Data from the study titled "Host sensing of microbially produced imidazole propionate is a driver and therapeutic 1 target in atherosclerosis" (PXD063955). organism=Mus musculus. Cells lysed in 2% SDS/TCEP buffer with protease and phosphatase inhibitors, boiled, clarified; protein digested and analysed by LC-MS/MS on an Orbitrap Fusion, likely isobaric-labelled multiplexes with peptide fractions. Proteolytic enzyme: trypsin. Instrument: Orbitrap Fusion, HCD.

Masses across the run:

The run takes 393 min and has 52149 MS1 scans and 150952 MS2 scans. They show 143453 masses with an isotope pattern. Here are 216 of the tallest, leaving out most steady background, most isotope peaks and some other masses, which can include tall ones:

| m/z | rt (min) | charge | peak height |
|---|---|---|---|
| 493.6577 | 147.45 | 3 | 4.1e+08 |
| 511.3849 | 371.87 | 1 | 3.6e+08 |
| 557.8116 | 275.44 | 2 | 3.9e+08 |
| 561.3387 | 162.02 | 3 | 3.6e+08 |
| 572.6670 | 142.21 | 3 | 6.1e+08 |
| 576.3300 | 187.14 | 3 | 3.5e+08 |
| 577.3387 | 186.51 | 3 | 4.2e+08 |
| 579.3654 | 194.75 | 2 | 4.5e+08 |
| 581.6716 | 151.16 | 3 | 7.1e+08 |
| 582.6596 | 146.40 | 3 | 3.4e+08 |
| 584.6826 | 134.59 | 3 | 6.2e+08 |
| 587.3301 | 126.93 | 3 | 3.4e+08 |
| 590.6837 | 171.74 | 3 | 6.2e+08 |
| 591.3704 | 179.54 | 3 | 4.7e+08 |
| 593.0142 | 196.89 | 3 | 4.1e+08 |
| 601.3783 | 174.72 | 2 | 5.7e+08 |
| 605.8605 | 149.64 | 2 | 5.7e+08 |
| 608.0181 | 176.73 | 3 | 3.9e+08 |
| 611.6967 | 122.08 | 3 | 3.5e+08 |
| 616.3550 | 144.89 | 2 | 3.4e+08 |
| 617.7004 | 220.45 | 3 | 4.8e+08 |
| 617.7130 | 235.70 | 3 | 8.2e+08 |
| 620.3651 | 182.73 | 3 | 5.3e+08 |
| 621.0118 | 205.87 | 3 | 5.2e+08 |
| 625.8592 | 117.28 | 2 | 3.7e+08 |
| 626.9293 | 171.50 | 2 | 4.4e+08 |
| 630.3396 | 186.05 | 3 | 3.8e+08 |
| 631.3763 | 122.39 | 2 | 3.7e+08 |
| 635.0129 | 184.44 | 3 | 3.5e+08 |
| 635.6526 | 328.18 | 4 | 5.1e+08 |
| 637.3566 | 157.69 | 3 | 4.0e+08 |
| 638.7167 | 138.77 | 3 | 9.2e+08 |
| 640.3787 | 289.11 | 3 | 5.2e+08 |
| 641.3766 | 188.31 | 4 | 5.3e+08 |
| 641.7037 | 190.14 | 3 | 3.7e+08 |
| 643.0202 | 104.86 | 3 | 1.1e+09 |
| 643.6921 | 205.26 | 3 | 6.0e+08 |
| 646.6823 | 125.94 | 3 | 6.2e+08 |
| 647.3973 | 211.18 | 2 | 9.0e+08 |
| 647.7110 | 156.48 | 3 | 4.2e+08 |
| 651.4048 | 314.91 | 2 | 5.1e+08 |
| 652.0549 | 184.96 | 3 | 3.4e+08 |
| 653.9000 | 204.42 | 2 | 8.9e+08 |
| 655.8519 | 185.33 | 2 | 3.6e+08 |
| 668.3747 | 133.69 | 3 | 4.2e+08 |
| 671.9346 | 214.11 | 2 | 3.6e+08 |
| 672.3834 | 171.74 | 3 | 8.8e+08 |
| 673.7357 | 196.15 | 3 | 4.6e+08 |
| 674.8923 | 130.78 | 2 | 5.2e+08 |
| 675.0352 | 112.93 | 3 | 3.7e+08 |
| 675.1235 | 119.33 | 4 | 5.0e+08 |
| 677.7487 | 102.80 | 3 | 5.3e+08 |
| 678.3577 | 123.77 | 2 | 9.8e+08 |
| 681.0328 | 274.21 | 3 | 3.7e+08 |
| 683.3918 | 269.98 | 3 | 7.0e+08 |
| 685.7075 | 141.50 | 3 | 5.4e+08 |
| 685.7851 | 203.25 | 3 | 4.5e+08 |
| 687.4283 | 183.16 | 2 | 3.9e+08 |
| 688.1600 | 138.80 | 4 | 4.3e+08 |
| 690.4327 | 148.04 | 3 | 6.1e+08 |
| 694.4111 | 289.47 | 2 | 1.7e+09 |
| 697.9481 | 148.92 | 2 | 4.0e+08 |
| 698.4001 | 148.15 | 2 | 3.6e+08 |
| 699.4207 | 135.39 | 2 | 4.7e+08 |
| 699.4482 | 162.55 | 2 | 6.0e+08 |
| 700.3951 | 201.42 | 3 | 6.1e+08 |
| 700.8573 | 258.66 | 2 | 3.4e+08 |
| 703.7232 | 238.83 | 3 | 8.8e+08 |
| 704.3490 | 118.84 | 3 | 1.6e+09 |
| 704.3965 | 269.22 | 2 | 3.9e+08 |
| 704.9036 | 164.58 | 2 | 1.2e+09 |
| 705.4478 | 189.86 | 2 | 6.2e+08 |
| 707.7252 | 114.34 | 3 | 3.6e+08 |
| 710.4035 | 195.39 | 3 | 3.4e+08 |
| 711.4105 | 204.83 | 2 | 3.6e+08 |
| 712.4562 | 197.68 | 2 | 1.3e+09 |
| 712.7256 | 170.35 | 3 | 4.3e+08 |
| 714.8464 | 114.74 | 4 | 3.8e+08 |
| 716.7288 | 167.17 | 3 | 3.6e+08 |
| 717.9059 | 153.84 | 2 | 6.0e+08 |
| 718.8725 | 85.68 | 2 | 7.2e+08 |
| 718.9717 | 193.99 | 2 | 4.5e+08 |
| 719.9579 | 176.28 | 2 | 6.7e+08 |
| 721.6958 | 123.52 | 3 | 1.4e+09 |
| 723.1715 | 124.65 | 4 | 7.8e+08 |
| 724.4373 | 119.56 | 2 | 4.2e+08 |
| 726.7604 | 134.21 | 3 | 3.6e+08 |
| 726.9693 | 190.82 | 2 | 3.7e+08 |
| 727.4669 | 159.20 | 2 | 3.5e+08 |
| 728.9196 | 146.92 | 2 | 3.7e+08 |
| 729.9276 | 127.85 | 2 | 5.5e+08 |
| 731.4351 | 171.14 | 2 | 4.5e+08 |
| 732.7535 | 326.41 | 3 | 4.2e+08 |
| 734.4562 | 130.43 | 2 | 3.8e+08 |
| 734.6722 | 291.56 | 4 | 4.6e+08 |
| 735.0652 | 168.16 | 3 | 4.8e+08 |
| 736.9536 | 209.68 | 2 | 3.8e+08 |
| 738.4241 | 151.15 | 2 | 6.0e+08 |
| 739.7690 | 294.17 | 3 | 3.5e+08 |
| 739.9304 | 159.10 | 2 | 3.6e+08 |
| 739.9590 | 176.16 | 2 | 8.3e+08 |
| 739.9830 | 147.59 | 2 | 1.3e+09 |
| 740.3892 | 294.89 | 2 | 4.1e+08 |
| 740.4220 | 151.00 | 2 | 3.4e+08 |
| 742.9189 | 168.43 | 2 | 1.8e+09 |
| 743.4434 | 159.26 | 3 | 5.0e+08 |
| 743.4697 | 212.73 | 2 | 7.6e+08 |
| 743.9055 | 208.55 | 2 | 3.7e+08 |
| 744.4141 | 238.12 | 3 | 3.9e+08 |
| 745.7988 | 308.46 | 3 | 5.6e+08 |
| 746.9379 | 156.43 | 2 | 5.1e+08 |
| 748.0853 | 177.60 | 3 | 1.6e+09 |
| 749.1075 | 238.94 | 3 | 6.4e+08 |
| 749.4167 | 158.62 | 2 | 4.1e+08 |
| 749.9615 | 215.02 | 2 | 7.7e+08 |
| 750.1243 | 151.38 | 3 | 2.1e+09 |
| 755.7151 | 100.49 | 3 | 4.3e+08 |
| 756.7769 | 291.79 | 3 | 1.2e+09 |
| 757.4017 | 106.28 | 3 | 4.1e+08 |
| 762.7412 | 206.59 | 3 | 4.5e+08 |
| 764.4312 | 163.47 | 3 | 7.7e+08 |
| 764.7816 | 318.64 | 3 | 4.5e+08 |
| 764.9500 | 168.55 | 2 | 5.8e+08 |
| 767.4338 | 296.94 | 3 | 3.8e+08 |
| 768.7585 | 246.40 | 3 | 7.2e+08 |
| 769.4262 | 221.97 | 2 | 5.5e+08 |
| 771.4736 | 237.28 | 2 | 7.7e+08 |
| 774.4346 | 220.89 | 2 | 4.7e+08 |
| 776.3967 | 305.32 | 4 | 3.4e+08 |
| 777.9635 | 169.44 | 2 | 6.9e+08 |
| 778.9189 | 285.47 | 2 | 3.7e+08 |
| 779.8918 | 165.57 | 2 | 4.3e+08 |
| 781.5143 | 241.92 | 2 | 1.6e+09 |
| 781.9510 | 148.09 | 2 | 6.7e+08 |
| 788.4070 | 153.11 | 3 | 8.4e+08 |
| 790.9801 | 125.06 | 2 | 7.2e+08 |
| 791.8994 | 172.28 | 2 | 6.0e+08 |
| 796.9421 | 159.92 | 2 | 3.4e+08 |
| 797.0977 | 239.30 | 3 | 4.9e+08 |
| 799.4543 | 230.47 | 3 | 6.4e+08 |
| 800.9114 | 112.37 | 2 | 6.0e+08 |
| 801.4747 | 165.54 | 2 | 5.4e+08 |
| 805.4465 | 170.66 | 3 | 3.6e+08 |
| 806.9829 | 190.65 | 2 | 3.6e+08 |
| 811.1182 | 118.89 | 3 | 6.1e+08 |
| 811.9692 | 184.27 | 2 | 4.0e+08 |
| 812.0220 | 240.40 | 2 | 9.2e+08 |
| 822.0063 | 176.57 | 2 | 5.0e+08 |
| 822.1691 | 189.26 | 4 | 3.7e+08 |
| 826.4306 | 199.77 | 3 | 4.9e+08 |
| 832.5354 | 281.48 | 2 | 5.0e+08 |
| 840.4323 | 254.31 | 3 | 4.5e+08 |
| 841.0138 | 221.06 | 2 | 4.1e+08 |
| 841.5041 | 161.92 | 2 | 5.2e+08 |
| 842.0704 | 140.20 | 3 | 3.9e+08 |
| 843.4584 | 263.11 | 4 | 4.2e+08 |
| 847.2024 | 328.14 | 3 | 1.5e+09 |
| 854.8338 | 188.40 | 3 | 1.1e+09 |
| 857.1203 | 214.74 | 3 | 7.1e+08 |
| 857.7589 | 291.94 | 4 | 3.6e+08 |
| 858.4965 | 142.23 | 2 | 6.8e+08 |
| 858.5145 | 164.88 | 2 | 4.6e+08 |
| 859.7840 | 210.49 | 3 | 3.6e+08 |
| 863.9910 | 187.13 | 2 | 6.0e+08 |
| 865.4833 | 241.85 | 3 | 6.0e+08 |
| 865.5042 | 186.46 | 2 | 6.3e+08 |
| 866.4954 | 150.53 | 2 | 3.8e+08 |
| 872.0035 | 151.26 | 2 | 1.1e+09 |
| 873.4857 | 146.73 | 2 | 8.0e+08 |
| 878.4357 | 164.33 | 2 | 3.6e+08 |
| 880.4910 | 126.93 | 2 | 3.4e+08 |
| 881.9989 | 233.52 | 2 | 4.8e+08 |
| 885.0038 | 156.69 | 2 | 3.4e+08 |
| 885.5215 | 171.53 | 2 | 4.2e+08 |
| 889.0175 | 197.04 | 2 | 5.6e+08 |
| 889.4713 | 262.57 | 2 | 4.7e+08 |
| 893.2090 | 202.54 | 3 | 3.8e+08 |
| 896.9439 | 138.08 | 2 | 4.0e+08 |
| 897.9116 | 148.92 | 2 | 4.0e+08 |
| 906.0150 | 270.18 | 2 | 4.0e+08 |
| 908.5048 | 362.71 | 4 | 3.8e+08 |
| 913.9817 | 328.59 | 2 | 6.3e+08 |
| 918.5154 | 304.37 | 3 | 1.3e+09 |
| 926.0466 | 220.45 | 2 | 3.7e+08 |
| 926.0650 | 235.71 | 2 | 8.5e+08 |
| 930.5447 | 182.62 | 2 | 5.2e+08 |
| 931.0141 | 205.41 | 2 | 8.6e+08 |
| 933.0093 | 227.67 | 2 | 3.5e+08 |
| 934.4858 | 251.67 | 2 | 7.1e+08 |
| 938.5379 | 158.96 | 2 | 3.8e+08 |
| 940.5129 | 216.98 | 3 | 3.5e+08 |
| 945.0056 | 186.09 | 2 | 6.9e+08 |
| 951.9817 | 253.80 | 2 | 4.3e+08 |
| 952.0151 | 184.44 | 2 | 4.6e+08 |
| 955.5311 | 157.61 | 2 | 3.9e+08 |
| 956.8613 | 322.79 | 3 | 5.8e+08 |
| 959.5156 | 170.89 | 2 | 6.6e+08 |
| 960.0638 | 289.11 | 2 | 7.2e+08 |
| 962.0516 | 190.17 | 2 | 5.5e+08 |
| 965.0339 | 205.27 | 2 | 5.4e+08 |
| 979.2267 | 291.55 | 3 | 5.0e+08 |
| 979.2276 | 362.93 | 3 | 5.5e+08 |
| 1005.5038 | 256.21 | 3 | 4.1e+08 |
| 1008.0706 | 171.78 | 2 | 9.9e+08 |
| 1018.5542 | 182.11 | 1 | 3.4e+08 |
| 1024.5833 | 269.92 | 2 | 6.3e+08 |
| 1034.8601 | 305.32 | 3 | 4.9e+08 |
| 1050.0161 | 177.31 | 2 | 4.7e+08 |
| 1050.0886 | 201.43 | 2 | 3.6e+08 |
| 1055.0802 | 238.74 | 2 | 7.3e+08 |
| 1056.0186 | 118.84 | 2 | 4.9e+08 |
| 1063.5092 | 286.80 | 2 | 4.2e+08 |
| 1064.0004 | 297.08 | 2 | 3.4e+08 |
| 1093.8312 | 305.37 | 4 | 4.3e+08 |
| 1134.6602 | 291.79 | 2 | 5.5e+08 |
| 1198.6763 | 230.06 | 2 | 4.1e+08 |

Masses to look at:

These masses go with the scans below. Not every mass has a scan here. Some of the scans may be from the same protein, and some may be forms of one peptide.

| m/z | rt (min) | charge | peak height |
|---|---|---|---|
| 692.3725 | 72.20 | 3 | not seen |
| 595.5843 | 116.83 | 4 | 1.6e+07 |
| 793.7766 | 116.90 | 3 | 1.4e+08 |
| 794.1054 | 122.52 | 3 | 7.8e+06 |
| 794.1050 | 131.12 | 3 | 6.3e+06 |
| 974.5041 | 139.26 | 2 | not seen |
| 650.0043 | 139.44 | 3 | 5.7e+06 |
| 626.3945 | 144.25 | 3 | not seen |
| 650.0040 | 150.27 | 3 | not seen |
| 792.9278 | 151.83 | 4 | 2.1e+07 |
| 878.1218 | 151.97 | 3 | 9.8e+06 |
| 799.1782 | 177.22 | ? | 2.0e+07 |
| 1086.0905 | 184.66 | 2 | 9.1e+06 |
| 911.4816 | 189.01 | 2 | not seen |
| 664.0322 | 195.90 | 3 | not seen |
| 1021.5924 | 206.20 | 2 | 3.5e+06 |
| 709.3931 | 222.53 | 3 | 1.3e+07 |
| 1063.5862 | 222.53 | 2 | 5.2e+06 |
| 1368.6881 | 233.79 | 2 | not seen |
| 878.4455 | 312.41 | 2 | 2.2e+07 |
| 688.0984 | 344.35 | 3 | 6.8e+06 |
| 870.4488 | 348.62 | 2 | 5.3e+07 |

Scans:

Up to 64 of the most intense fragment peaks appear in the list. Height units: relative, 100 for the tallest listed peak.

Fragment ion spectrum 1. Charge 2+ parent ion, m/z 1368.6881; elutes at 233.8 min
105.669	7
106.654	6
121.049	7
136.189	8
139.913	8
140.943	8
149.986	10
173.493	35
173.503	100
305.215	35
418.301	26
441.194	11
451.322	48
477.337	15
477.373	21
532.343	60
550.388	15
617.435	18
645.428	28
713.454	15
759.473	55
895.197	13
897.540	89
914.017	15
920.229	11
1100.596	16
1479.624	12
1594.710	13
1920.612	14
Sequences that fit:
1. (tmtpro)-LNINPEDGMADYSDPSYVK(tmtpro), probability 99%
Source protein: Cell division cycle 5-like protein (Cdc5l, Q6A068)
Annotation: 897.54 (y5); 532.34 (b2); 759.47 (b4); 451.32 (y1); 305.22 (cleaved tag); 645.43 (b3); 418.30 (b1); 617.44 (a3); 1100.60 (b7); 713.45 (y3); 550.39 (y2)

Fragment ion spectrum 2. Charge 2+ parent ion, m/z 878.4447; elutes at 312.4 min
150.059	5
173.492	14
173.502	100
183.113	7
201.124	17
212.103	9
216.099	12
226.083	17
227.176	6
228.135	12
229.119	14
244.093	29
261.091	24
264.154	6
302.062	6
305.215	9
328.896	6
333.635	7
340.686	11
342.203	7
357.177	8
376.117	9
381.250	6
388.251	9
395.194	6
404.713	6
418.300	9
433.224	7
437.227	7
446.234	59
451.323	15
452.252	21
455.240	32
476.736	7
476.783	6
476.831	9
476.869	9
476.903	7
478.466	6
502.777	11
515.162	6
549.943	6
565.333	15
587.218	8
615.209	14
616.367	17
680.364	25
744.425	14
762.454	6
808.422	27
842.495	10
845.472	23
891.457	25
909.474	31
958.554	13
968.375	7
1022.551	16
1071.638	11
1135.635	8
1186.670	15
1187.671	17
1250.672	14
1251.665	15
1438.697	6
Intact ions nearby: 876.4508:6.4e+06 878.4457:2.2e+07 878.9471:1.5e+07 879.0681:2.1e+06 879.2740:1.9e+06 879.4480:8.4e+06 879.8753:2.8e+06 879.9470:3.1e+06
Sequences that fit:
1. (tmtpro)-M(ox)LDQTLLDLNEM, probability 99%
Source protein: Isoform 2 of Tropomyosin alpha-3 chain (Tpm3, P21107-2) (or a close relative)
Annotation: 909.47 (b5); 808.42 (b4); 680.36 (b3); 891.46 (b5-H2O); 261.09 (y2-H2O); 845.47 (b5-CH4SO); 452.25 (b1); 616.37 (b3-CH4SO); 1187.67 (b8-CH4SO iso1); 1022.55 (b6); 565.33 (b2); 1186.67 (b8-CH4SO); 1251.67 (b8 iso1); 744.43 (b4-CH4SO); 1250.67 (b8); 958.55 (b6-CH4SO); 1071.64 (b7-CH4SO); 376.12 (y3-NH3); 305.22 (cleaved tag); 1135.64 (b7); 357.18 (internal LDQ); 342.20 (internal LLD); 150.06 (y1)

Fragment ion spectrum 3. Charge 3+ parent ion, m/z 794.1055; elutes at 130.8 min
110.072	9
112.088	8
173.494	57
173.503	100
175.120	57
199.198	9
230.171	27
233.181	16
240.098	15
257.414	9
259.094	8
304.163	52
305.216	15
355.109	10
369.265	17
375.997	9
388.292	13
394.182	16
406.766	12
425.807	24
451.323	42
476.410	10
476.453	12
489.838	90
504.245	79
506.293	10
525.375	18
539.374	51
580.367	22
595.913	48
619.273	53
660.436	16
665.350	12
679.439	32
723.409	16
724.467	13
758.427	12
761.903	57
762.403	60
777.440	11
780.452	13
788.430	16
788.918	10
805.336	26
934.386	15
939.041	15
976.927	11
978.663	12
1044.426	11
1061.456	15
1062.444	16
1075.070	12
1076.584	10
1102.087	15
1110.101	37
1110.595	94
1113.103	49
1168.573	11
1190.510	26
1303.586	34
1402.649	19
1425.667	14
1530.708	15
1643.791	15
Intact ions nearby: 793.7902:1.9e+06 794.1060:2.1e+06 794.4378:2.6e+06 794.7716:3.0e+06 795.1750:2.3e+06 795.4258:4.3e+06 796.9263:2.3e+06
Sequences that fit:
1. (tmtpro)-K(tmtpro)IQVLQ(deam)QQADDAEER, probability 95%
Source protein: Isoform 2 of Tropomyosin alpha-3 chain (Tpm3, P21107-2) (or a close relative)
Annotation: 489.84 (b3²⁺); 504.25 (y4); 175.12 (y1); 619.27 (y5); 304.16 (y2); 539.37 (b4²⁺); 595.91 (b5²⁺); 1303.59 (y11); 805.34 (y7); 1190.51 (y10); 425.81 (b2²⁺); 1402.65 (y12); 369.27 (b1²⁺); 660.44 (b6²⁺); 788.43 (precursor-NH3³⁺); 305.22 (cleaved tag); 1061.46 (y9); 939.04 (b11²⁺); 1530.71 (y13); 1643.79 (y14); 724.47 (b7²⁺); 978.66 (b3); 1044.43 (y9-NH3); 259.09 (internal EE); 112.09 (imm(R-NH3))

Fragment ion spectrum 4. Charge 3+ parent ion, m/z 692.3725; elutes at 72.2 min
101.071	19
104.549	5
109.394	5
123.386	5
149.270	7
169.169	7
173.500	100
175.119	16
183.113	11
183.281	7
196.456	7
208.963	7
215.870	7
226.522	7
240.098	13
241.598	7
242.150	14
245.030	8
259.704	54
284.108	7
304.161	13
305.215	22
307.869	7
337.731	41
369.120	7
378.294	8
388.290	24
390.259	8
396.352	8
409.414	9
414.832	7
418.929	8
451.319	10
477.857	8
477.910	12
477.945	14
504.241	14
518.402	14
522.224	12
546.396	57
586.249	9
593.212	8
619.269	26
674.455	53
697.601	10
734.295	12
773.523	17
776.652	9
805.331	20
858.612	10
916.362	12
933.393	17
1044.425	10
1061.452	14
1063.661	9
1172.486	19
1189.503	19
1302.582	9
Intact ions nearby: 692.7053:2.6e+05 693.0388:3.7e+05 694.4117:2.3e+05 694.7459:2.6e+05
Compared with scan 3, this peptide measures about 305.20 Da lighter. The peaks in common include that scan's y1, y2, y4, y5, y7 and y9.
Sequences that fit:
1. K(tmtpro)IQVLQQQADDAEER, probability 85%
2. (tmtpro)-KIQVLQQQADDAEER, probability 15%
Same sequence; the site is what is uncertain.
Source protein: Isoform 2 of Tropomyosin alpha-3 chain (Tpm3, P21107-2) (or a close relative)
Annotation (top candidate): 546.40 (b2); 674.46 (b3); 337.73 (b3²⁺); 619.27 (y5); 305.22 (cleaved tag); 805.33 (y7); 1189.50 (y10); 1172.49 (y10-NH3); 101.07 (imm(Q)); 933.39 (y8); 773.52 (b4); 175.12 (y1); 1061.45 (y9); 504.24 (y4); 242.15 (internal IQ); 518.40 (a2); 304.16 (y2); 734.30 (y6); 916.36 (y8-NH3); 522.22 (y9-H2O²⁺); 1044.43 (y9-NH3); 1302.58 (y11); 586.25 (y10-H2O²⁺)

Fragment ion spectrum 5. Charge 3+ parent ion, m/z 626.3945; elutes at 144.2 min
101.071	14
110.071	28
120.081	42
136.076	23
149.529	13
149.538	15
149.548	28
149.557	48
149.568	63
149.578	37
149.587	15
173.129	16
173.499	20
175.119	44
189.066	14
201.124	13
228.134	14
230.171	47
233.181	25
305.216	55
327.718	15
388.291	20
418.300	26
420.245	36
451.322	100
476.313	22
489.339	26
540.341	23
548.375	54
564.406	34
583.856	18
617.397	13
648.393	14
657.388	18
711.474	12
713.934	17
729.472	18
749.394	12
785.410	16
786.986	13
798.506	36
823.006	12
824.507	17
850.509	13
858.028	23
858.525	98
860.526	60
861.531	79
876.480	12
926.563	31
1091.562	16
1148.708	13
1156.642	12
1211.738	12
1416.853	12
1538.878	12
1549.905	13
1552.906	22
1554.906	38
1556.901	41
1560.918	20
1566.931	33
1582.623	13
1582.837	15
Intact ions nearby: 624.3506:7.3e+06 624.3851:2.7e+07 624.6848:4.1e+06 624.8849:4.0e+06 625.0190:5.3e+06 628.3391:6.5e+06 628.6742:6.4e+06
Sequences that fit:
1. (tmtpro)-DK(tmtpro)VQSFLK(tmtpro), probability 99%
Source protein: DNA primase large subunit (Prim2, P33610)
Annotation: 451.32 (y1); 305.22 (cleaved tag); 120.08 (imm(F)); 420.25 (b1); 798.51 (y4); 564.41 (y2); 926.56 (y5); 540.34 (b4²⁺); 476.31 (b3²⁺); 657.39 (b6²⁺); 729.47 (y7²⁺); 583.86 (b5²⁺); 713.93 (b7²⁺); 101.07 (imm(Q)); 711.47 (y3)

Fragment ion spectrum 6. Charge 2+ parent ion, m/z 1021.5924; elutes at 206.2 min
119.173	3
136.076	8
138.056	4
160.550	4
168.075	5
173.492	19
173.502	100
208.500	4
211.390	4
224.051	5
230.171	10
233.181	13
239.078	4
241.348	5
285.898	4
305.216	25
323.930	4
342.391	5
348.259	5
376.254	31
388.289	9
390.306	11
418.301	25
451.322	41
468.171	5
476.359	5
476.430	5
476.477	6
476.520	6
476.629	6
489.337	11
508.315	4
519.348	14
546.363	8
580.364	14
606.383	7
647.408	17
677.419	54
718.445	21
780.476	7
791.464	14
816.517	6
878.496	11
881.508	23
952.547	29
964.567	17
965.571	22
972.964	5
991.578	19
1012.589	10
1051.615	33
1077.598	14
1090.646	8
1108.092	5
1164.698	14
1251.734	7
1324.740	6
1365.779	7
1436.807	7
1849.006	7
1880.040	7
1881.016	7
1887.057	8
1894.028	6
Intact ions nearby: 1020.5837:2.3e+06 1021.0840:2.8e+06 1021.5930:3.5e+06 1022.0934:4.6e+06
Sequences that fit:
1. (tmtpro)-AIGTAYAVLSNPEK(tmtpro), probability 99%
Source protein: DnaJ homolog subfamily B member 12 (Dnajb12, Q9QYI4)
Annotation: 677.42 (y3); 451.32 (y1); 1051.62 (b8); 376.25 (b1); 952.55 (b7); 305.22 (cleaved tag); 881.51 (b6); 718.45 (b5); 991.58 (y6); 647.41 (b4); 1164.70 (b9); 791.46 (y4); 580.36 (y2); 878.50 (y5); 489.34 (b2); 1012.59 (precursor-H2O²⁺); 1090.65 (y7); 136.08 (imm(Y)); 546.36 (b3); 1251.73 (b10); 1365.78 (b11); 1324.74 (y9); 348.26 (a1)

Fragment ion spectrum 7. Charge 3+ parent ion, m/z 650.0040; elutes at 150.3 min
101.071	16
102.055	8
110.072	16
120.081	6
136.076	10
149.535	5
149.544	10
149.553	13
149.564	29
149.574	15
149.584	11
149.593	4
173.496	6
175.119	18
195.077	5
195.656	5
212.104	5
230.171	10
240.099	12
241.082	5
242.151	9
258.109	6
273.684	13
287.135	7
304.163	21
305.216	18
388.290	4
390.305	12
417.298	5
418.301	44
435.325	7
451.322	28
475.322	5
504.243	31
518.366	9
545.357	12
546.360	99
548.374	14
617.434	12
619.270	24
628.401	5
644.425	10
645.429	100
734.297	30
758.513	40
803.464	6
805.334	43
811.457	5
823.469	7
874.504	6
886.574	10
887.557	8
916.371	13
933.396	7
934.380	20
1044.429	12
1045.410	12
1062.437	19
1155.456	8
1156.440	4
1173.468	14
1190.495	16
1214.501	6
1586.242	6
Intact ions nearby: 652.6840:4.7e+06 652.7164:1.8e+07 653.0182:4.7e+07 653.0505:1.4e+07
Compared with scan 3, the neutral mass is about 432.30 Da lighter. The peaks in common include that scan's y1, y2, y4, y5, y7 and y10. Shifted by that mass: scan 3's b3 to 546.36 (b2 here).
Sequences that fit:
1. (tmtpro)-IQVLQQQ(deam)ADDAEER, probability 80%
2. (tmtpro)-IQVLQQ(deam)QADDAEER, probability 20%
Same sequence; the site is what is uncertain.
Source protein: Isoform 2 of Tropomyosin alpha-3 chain (Tpm3, P21107-2) (or a close relative)
Annotation (top candidate): 645.43 (b3); 546.36 (b2); 418.30 (b1); 805.33 (y7); 758.51 (b4); 504.24 (y4); 734.30 (y6); 619.27 (y5); 304.16 (y2); 934.38 (y8); 1062.44 (y9); 175.12 (y1); 305.22 (cleaved tag); 101.07 (imm(Q)); 1190.50 (y10); 1173.47 (y10-NH3); 916.37 (y8-H2O); 1045.41 (y9-NH3); 390.31 (a1); 617.43 (a3); 1044.43 (y9-H2O); 886.57 (b5); 242.15 (internal LQ); 518.37 (a2); 102.06 (imm(E)); 287.14 (y2-NH3); 258.11 (internal QQ(deam)); 628.40 (b3-NH3)

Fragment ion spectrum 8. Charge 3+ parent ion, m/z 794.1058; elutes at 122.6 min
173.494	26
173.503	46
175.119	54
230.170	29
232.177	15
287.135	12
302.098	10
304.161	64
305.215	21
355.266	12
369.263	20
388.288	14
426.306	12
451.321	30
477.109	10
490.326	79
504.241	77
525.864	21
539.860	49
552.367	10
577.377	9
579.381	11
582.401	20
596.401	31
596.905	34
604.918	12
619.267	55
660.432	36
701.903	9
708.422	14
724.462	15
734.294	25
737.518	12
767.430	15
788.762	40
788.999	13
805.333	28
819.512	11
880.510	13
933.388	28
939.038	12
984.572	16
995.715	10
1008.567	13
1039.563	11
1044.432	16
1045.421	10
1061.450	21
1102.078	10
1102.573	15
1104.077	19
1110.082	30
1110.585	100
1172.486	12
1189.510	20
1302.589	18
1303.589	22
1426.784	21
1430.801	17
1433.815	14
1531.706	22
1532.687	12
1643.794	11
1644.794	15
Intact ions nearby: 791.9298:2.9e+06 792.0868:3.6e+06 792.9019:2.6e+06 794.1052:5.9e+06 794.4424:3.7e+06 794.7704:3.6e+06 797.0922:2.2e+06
The same precursor as scan 3, but 8 min earlier. A modification may sit on another residue here, which would move the fragments between the two sites. The peaks in common include that scan's b11²⁺, y1, y2, y4, y5, y7, y9 and y14.
Sequences that fit:
1. (tmtpro)-K(tmtpro)IQ(deam)VLQQQADDAEER, probability 95%
Source protein: Isoform 2 of Tropomyosin alpha-3 chain (Tpm3, P21107-2) (or a close relative)
Annotation: 490.33 (b3²⁺); 504.24 (y4); 304.16 (y2); 619.27 (y5); 175.12 (y1); 539.86 (b4²⁺); 660.43 (b6²⁺); 596.91 (b5²⁺ iso1); 596.40 (b5²⁺); 933.39 (y8); 805.33 (y7); 734.29 (y6); 1303.59 (y11 iso1); 1061.45 (y9); 305.22 (cleaved tag); 369.26 (b1²⁺); 1189.51 (y10); 1302.59 (y11); 1044.43 (y9-NH3); 1644.79 (y14 iso1); 724.46 (b7²⁺); 737.52 (b1); 1172.49 (y10-NH3); 287.14 (y2-NH3); 939.04 (b11²⁺); 1643.79 (y14); 302.10 (internal ADD)

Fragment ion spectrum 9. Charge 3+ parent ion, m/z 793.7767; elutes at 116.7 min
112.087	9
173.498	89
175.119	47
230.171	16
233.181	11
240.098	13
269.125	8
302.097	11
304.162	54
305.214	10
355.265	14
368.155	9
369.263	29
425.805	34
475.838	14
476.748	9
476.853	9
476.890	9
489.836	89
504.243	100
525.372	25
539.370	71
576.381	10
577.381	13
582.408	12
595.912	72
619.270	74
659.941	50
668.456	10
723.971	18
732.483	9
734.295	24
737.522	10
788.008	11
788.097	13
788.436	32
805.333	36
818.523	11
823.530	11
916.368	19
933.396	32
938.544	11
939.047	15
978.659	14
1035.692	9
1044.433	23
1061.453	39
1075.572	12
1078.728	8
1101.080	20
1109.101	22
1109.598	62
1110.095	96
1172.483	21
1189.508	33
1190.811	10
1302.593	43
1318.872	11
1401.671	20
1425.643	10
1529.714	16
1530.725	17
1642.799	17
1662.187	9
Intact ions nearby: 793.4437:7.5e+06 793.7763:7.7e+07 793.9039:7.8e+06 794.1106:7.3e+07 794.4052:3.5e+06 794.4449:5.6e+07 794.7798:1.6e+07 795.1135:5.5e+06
Compared with scan 4, this peptide measures about 304.21 Da heavier. The peaks in common include that scan's y4, y5, y6, y7, y8, y9, y10 and y11. Moved by the same mass, divided by the ion's charge: that scan's b3 to 978.66, b3²⁺ to 489.84.
Sequences that fit:
1. (tmtpro)-K(tmtpro)IQVLQQQADDAEER, probability 99%
Source protein: Isoform 2 of Tropomyosin alpha-3 chain (Tpm3, P21107-2) (or a close relative)
Annotation: 504.24 (y4); 489.84 (b3²⁺); 619.27 (y5); 595.91 (b5²⁺); 539.37 (b4²⁺); 304.16 (y2); 659.94 (b6²⁺); 175.12 (y1); 1302.59 (y11); 1061.45 (y9); 805.33 (y7); 425.81 (b2²⁺); 1189.51 (y10); 933.40 (y8); 788.44 (precursor-NH3³⁺ iso1); 369.26 (b1²⁺); 734.30 (y6); 1044.43 (y9-NH3); 1172.48 (y10-NH3); 1401.67 (y12); 916.37 (y8-NH3); 723.97 (b7²⁺); 1642.80 (y14); 1530.73 (y13 iso1); 1529.71 (y13); 939.05 (b11²⁺ iso1); 978.66 (b3); 788.10 (precursor-NH3³⁺); 788.01 (b8²⁺); 302.10 (internal ADD); 938.54 (b11²⁺); 1318.87 (b6); 305.21 (cleaved tag); 737.52 (b1); 1190.81 (b5); 112.09 (imm(R-NH3))

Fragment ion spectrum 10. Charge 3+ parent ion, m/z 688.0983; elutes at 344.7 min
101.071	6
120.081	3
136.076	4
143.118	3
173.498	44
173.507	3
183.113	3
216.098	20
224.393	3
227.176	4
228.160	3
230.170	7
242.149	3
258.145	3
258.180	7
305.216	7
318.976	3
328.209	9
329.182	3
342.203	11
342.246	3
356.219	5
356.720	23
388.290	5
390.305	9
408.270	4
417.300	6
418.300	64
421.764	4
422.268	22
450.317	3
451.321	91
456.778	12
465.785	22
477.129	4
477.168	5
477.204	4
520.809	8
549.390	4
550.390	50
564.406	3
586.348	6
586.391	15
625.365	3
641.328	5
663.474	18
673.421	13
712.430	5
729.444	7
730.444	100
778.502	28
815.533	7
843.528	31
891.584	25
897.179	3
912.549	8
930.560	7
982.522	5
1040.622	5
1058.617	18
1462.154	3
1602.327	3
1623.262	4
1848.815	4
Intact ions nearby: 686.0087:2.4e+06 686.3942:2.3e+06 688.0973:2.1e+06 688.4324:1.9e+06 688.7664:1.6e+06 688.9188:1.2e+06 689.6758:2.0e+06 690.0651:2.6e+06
Sequences that fit:
1. (tmtpro)-IPASGISQILDLVK(tmtpro), probability 99%
Source protein: DNA primase large subunit (Prim2, P33610)
Annotation: 730.44 (b5); 451.32 (y1); 418.30 (b1); 550.39 (y2); 843.53 (b6); 778.50 (y4); 891.58 (y5); 216.10 (internal SQ); 1058.62 (b8); 663.47 (y3); 586.39 (b3); 673.42 (b4); 342.20 (internal ILD); 390.31 (a1); 912.55 (b7-H2O); 930.56 (b7); 305.22 (cleaved tag); 815.53 (a6); 101.07 (imm(Q)); 712.43 (b5-H2O); 227.18 (internal IL); 329.18 (internal ISQ); 242.15 (internal QI); 258.15 (internal SGI)

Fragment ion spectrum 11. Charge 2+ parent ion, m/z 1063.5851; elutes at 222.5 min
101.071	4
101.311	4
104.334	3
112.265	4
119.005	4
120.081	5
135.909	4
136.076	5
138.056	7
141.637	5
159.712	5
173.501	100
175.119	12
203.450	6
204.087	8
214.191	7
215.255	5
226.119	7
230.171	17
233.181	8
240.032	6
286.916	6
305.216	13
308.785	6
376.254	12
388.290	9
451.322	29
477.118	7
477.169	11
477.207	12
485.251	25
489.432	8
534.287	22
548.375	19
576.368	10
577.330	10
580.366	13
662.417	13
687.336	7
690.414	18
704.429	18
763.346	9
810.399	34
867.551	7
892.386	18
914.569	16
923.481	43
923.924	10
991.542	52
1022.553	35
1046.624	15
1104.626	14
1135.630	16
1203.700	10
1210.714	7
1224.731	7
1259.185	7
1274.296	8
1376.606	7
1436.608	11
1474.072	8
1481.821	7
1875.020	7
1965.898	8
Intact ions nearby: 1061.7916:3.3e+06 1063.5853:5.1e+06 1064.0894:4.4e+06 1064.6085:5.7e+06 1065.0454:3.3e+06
Sequences that fit:
1. (tmtpro)-NDFEIVLPENAEK(tmtpro), probability 99%
Source protein: Cell division cycle 5-like protein (Cdc5l, Q6A068)
Annotation: 991.54 (y6); 923.48 (b5); 1022.55 (b6); 810.40 (b4); 451.32 (y1); 534.29 (b2); 1135.63 (b7); 1104.63 (y7); 580.37 (y2); 305.22 (cleaved tag); 1203.70 (y8); 120.08 (imm(F))
Probable second peptide in the scan: (tmtpro)-ATVQPLPQAAGPSNQPGLLPSVSQPK(tmtpro) [z=3] - 548.38 (y2); 576.37 (b3); 704.43 (b4); 914.57 (b6); 1046.62 (y7); 1210.71 (b9)

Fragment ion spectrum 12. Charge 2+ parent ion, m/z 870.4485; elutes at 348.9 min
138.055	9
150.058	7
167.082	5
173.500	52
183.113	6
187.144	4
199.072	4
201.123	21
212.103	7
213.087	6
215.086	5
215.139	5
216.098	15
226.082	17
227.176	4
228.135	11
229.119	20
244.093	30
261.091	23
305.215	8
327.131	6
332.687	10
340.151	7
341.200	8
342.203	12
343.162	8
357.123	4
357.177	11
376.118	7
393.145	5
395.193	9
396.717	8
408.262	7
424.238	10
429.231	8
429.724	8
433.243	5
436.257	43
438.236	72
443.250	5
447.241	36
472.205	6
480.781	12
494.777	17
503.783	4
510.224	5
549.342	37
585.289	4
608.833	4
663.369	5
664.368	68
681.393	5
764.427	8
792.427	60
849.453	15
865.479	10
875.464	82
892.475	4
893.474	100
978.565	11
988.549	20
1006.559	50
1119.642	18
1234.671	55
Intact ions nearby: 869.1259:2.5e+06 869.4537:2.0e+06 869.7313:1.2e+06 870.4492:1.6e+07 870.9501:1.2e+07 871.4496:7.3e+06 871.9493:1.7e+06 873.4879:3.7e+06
Against scan 2, this peptide measures about 15.99 Da lighter. The peaks in common include that scan's y1. Shifted by that mass: scan 2's b1 to 436.26, b2 to 549.34, b3 to 664.37, b4 to 792.43, b5 to 893.47.
Sequences that fit:
1. (tmtpro)-MLDQTLLDLNEM, probability 99%
Source protein: Isoform 2 of Tropomyosin alpha-3 chain (Tpm3, P21107-2) (or a close relative)
Annotation: 893.47 (b5); 875.46 (b5-H2O); 664.37 (b3); 792.43 (b4); 1234.67 (b8); 1006.56 (b6); 436.26 (b1); 549.34 (b2); 244.09 (internal DQ); 261.09 (y2-H2O); 201.12 (internal LD-CO); 229.12 (internal LD); 988.55 (b6-H2O); 1119.64 (b7); 216.10 (internal DQ-CO); 342.20 (internal LLD); 357.18 (internal LDQ); 228.14 (internal LN); 978.57 (a6); 865.48 (a5); 343.16 (internal DLN); 305.22 (cleaved tag); 764.43 (a4); 408.26 (a1); 376.12 (y3-NH3); 150.06 (y1); 472.21 (internal DLNE); 443.25 (internal TLLD); 393.15 (y3); 215.14 (internal TL); 227.18 (internal LL); 187.14 (internal TL-CO)

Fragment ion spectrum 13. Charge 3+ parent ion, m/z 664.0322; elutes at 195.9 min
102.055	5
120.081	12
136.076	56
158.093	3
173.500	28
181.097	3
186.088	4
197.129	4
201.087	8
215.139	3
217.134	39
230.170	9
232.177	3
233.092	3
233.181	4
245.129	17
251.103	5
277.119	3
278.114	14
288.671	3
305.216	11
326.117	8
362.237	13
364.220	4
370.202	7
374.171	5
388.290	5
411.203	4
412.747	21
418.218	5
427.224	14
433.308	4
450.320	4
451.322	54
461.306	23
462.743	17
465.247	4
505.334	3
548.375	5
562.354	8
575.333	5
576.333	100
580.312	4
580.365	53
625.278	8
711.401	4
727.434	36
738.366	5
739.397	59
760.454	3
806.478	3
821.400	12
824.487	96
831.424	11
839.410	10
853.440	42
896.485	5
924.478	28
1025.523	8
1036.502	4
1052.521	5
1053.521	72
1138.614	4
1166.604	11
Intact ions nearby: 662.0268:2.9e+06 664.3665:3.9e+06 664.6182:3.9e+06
Sequences that fit:
1. (tmtpro)-GVDYNAEIPFEK(tmtpro), probability 99%
Source protein: Cell division cycle 5-like protein (Cdc5l, Q6A068)
Annotation: 576.33 (b3); 824.49 (y4); 1053.52 (b7); 739.40 (b4); 136.08 (imm(Y)); 451.32 (y1); 580.37 (y2); 853.44 (b5); 217.13 (internal PF-CO); 727.43 (y3); 924.48 (b6); 461.31 (b2); 412.75 (y4²⁺); 245.13 (internal PF); 278.11 (internal YN); 362.24 (b1); 120.08 (imm(F)); 305.22 (cleaved tag); 1166.60 (b8); 201.09 (internal AE); 1025.52 (a7); 562.35 (y2-H2O); 374.17 (internal PFE); 896.49 (a6); 102.06 (imm(E)); 711.40 (a4); 186.09 (internal NA); 1036.50 (b7-NH3); 433.31 (a2); 1138.61 (a8); 364.22 (y3²⁺); 277.12 (internal FE); 158.09 (internal NA-CO); 806.48 (y4-H2O)

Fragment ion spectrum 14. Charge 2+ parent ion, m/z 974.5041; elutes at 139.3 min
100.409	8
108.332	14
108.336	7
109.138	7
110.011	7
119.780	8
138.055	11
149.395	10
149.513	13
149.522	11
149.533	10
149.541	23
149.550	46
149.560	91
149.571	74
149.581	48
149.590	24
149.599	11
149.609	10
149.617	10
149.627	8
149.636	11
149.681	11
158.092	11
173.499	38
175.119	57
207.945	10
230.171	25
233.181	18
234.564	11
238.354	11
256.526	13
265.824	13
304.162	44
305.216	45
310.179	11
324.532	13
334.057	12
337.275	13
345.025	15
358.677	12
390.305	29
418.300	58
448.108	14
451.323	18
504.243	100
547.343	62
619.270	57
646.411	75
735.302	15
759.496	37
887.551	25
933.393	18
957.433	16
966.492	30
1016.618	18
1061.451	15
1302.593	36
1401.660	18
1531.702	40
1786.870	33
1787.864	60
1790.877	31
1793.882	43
Relative to scan 3, the neutral mass is about 432.30 Da lighter. Recurring here: that scan's y1, y2, y4, y5 and y9.
Sequences that fit:
1. (tmtpro)-IQ(deam)VLQQQADDAEER, probability 99%
Source protein: Isoform 2 of Tropomyosin alpha-3 chain (Tpm3, P21107-2) (or a close relative)
Annotation: 504.24 (y4); 646.41 (b3); 547.34 (b2); 418.30 (b1); 175.12 (y1); 619.27 (y5); 305.22 (cleaved tag); 304.16 (y2); 759.50 (b4); 1302.59 (y11); 390.31 (a1); 887.55 (b5); 933.39 (y8); 1401.66 (y12); 1061.45 (y9); 158.09 (y1-NH3)

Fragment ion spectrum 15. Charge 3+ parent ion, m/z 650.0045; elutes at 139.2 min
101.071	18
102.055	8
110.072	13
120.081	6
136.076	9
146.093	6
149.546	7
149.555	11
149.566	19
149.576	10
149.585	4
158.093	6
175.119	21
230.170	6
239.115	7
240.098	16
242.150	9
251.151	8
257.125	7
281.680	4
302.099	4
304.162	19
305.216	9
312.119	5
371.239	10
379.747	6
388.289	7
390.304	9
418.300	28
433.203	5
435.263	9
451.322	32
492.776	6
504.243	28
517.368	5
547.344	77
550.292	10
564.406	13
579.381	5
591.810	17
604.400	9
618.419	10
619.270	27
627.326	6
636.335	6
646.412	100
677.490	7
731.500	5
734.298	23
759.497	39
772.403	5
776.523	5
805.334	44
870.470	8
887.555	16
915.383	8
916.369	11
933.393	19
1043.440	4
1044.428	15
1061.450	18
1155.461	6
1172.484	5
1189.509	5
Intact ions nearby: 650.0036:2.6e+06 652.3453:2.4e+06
The same neutral mass as scan 14, in a different charge state and at about the same time. Recurring here: scan 14's b4, b5, y1, y2, y4, y5, y8 and y9.
Sequences that fit:
1. (tmtpro)-IQ(deam)VLQQQADDAEER, probability 99%
Source protein: Isoform 2 of Tropomyosin alpha-3 chain (Tpm3, P21107-2) (or a close relative)
Annotation: 646.41 (b3); 547.34 (b2); 805.33 (y7); 759.50 (b4); 504.24 (y4); 418.30 (b1); 619.27 (y5); 734.30 (y6); 175.12 (y1); 304.16 (y2); 933.39 (y8); 1061.45 (y9); 101.07 (imm(Q)); 887.56 (b5); 1044.43 (y9-NH3); 916.37 (y8-NH3); 618.42 (a3); 390.30 (a1); 305.22 (cleaved tag); 242.15 (internal LQ); 102.06 (imm(E)); 915.38 (y8-H2O); 257.13 (internal QQ); 158.09 (y1-NH3); 1172.48 (y10-NH3); 1189.51 (y10); 433.20 (y3); 731.50 (a4); 302.10 (internal ADD); 1043.44 (y9-H2O)

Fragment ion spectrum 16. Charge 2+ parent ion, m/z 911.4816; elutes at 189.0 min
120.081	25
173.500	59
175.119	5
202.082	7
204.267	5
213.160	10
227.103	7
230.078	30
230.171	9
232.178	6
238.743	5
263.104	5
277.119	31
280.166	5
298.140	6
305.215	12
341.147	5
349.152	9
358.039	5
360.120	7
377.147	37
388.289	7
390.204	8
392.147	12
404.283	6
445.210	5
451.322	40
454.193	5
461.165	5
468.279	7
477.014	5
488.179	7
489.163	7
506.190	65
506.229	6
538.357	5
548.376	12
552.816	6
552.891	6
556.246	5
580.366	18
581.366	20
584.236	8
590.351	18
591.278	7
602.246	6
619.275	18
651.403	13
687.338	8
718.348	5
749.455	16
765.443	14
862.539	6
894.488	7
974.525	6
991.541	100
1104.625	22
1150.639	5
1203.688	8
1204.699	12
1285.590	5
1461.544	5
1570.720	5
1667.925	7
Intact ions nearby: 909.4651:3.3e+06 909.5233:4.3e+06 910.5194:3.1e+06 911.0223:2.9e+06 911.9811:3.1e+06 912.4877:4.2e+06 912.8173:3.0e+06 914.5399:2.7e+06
Against scan 11, this peptide measures about 304.21 Da lighter. The peaks in common include that scan's y1, y2, y6, y7 and y8. Shifted by that mass: that scan's b2 to 230.08, b4 to 506.19, b5 to 619.28, b6 to 718.35.
Sequences that fit:
1. NDFEIVLPENAEK(tmtpro), probability 99%
Source protein: Cell division cycle 5-like protein (Cdc5l, Q6A068)
Annotation: 991.54 (y6); 506.19 (b4); 451.32 (y1); 377.15 (b3); 277.12 (internal FE); 230.08 (b2); 120.08 (imm(F)); 1104.63 (y7); 619.28 (b5); 580.37 (y2); 765.44 (y4); 651.40 (y3); 392.15 (internal DFE); 305.22 (cleaved tag); 1204.70 (y8 iso1); 213.16 (internal IV); 349.15 (a3); 1203.69 (y8); 390.20 (internal FEI); 489.16 (b4-NH3); 488.18 (b4-H2O); 360.12 (b3-NH3); 894.49 (y5); 227.10 (internal PE); 591.28 (a5); 202.08 (a2); 552.82 (y7²⁺); 602.25 (b5-NH3); 263.10 (internal DF); 341.15 (internal PEN); 718.35 (b6)

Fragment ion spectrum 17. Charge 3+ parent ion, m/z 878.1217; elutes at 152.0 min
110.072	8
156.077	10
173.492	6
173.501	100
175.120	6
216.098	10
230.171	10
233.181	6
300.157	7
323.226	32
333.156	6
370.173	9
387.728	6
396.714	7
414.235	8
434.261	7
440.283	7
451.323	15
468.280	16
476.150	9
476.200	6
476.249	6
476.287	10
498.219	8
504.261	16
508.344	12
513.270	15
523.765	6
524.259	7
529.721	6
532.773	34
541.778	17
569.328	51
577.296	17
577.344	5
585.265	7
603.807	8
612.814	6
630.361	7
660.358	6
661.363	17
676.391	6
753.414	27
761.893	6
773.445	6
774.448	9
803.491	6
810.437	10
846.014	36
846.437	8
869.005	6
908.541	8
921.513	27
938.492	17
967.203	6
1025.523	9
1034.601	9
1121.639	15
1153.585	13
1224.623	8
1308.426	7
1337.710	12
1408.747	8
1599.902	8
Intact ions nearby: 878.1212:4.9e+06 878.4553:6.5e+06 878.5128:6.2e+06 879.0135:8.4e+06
Sequences that fit:
1. (tmtpro)-NVEDDYIANLRNNC(cam)WK(tmtpro), probability 90%
Source protein: DnaJ homolog subfamily B member 12 (Dnajb12, Q9QYI4)
Annotation: 513.27 (y5²⁺); 451.32 (y1); 1153.59 (b7); 1025.52 (y5); 1408.75 (y8); 1224.62 (b8)

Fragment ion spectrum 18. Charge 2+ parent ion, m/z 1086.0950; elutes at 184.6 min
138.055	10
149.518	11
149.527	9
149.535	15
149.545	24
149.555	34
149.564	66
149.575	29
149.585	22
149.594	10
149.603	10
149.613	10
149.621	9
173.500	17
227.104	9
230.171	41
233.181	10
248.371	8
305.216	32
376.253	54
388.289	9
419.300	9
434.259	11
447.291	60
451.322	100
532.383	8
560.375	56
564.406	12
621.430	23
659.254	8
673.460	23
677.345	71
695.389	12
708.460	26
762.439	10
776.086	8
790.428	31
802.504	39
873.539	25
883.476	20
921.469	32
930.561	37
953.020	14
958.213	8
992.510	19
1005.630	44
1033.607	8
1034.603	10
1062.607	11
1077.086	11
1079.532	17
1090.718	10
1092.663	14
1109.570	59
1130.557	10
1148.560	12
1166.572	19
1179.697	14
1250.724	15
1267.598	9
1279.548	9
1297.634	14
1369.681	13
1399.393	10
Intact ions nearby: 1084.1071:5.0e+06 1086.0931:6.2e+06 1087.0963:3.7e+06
Sequences that fit:
1. (tmtpro)-EQDIMASSPSLSGIK(tmtpro), probability 99%
Source protein: DNA primase large subunit (Prim2, P33610)
Annotation: 451.32 (y1); 677.35 (b3); 1005.63 (y7); 305.22 (cleaved tag); 921.47 (b5); 790.43 (b4); 708.46 (y4); 621.43 (y3); 1166.57 (b8); 992.51 (b6); 1079.53 (b7); 1250.72 (y10); 1179.70 (y9); 1092.66 (y8); 1148.56 (b8-H2O); 564.41 (y2); 434.26 (b1); 1077.09 (precursor-H2O²⁺); 762.44 (a4)
Probable second peptide in the scan: (tmtpro)-AALLEAGMPESTEDK(tmtpro) [z=2] - 447.29 (b2); 560.38 (b3); 673.46 (b4); 695.39 (y3); 802.50 (b5); 873.54 (b6); 883.48 (y5); 930.56 (b7); 1109.57 (y7); 1297.63 (y9)

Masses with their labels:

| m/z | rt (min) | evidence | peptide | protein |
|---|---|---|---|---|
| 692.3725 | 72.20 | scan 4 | K(tmtpro)IQVLQQQADDAEER (site uncertain) | Tpm3 (or a close relative) |
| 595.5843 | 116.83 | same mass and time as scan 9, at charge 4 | (tmtpro)-K(tmtpro)IQVLQQQADDAEER | Tpm3 (or a close relative) |
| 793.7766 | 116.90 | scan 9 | (tmtpro)-K(tmtpro)IQVLQQQADDAEER | Tpm3 (or a close relative) |
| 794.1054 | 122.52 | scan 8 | (tmtpro)-K(tmtpro)IQ(deam)VLQQQADDAEER | Tpm3 (or a close relative) |
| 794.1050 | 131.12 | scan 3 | (tmtpro)-K(tmtpro)IQVLQ(deam)QQADDAEER | Tpm3 (or a close relative) |
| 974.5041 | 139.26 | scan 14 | (tmtpro)-IQ(deam)VLQQQADDAEER | Tpm3 (or a close relative) |
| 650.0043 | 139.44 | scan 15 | (tmtpro)-IQ(deam)VLQQQADDAEER | Tpm3 (or a close relative) |
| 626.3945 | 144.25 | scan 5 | (tmtpro)-DK(tmtpro)VQSFLK(tmtpro) | Prim2 |
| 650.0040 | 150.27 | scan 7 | (tmtpro)-IQVLQQQ(deam)ADDAEER (site uncertain) | Tpm3 (or a close relative) |
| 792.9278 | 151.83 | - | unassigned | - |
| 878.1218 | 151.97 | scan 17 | (tmtpro)-NVEDDYIANLRNNC(cam)WK(tmtpro) | Dnajb12 |
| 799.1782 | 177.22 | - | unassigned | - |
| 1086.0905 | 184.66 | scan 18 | (tmtpro)-EQDIMASSPSLSGIK(tmtpro) | Prim2 |
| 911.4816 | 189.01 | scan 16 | NDFEIVLPENAEK(tmtpro) | Cdc5l |
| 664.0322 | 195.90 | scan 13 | (tmtpro)-GVDYNAEIPFEK(tmtpro) | Cdc5l |
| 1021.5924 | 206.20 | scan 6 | (tmtpro)-AIGTAYAVLSNPEK(tmtpro) | Dnajb12 |
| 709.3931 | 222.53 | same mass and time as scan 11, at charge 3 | (tmtpro)-NDFEIVLPENAEK(tmtpro) | Cdc5l |
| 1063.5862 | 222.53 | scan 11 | (tmtpro)-NDFEIVLPENAEK(tmtpro) | Cdc5l |
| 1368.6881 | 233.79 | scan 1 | (tmtpro)-LNINPEDGMADYSDPSYVK(tmtpro) | Cdc5l |
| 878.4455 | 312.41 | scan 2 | (tmtpro)-M(ox)LDQTLLDLNEM | Tpm3 (or a close relative) |
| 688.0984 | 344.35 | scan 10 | (tmtpro)-IPASGISQILDLVK(tmtpro) | Prim2 |
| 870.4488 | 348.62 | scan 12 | (tmtpro)-MLDQTLLDLNEM | Tpm3 (or a close relative) |

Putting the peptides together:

- Scans 1, 11, 13 and 16: 3 peptides of Cell division cycle 5-like protein (Cdc5l, Q6A068). These scans cover residues 207-218, 448-466 and 488-500 of its 802 residues.
- Scans 2, 3, 4, 7, 8, 9, 12, 14 and 15: 3 peptides of Isoform 2 of Tropomyosin alpha-3 chain (Tpm3, P21107-2). These scans cover residues 13-27 and 237-248 of its 248 residues. Each could also come from a close relative.
- Scans 5, 10 and 18: 3 peptides of DNA primase large subunit (Prim2, P33610). These scans cover residues 138-145, 163-177 and 403-416 of its 505 residues.
- Scans 6 and 17: 2 peptides of DnaJ homolog subfamily B member 12 (Dnajb12, Q9QYI4). These scans cover residues 154-167 and 317-332 of its 376 residues.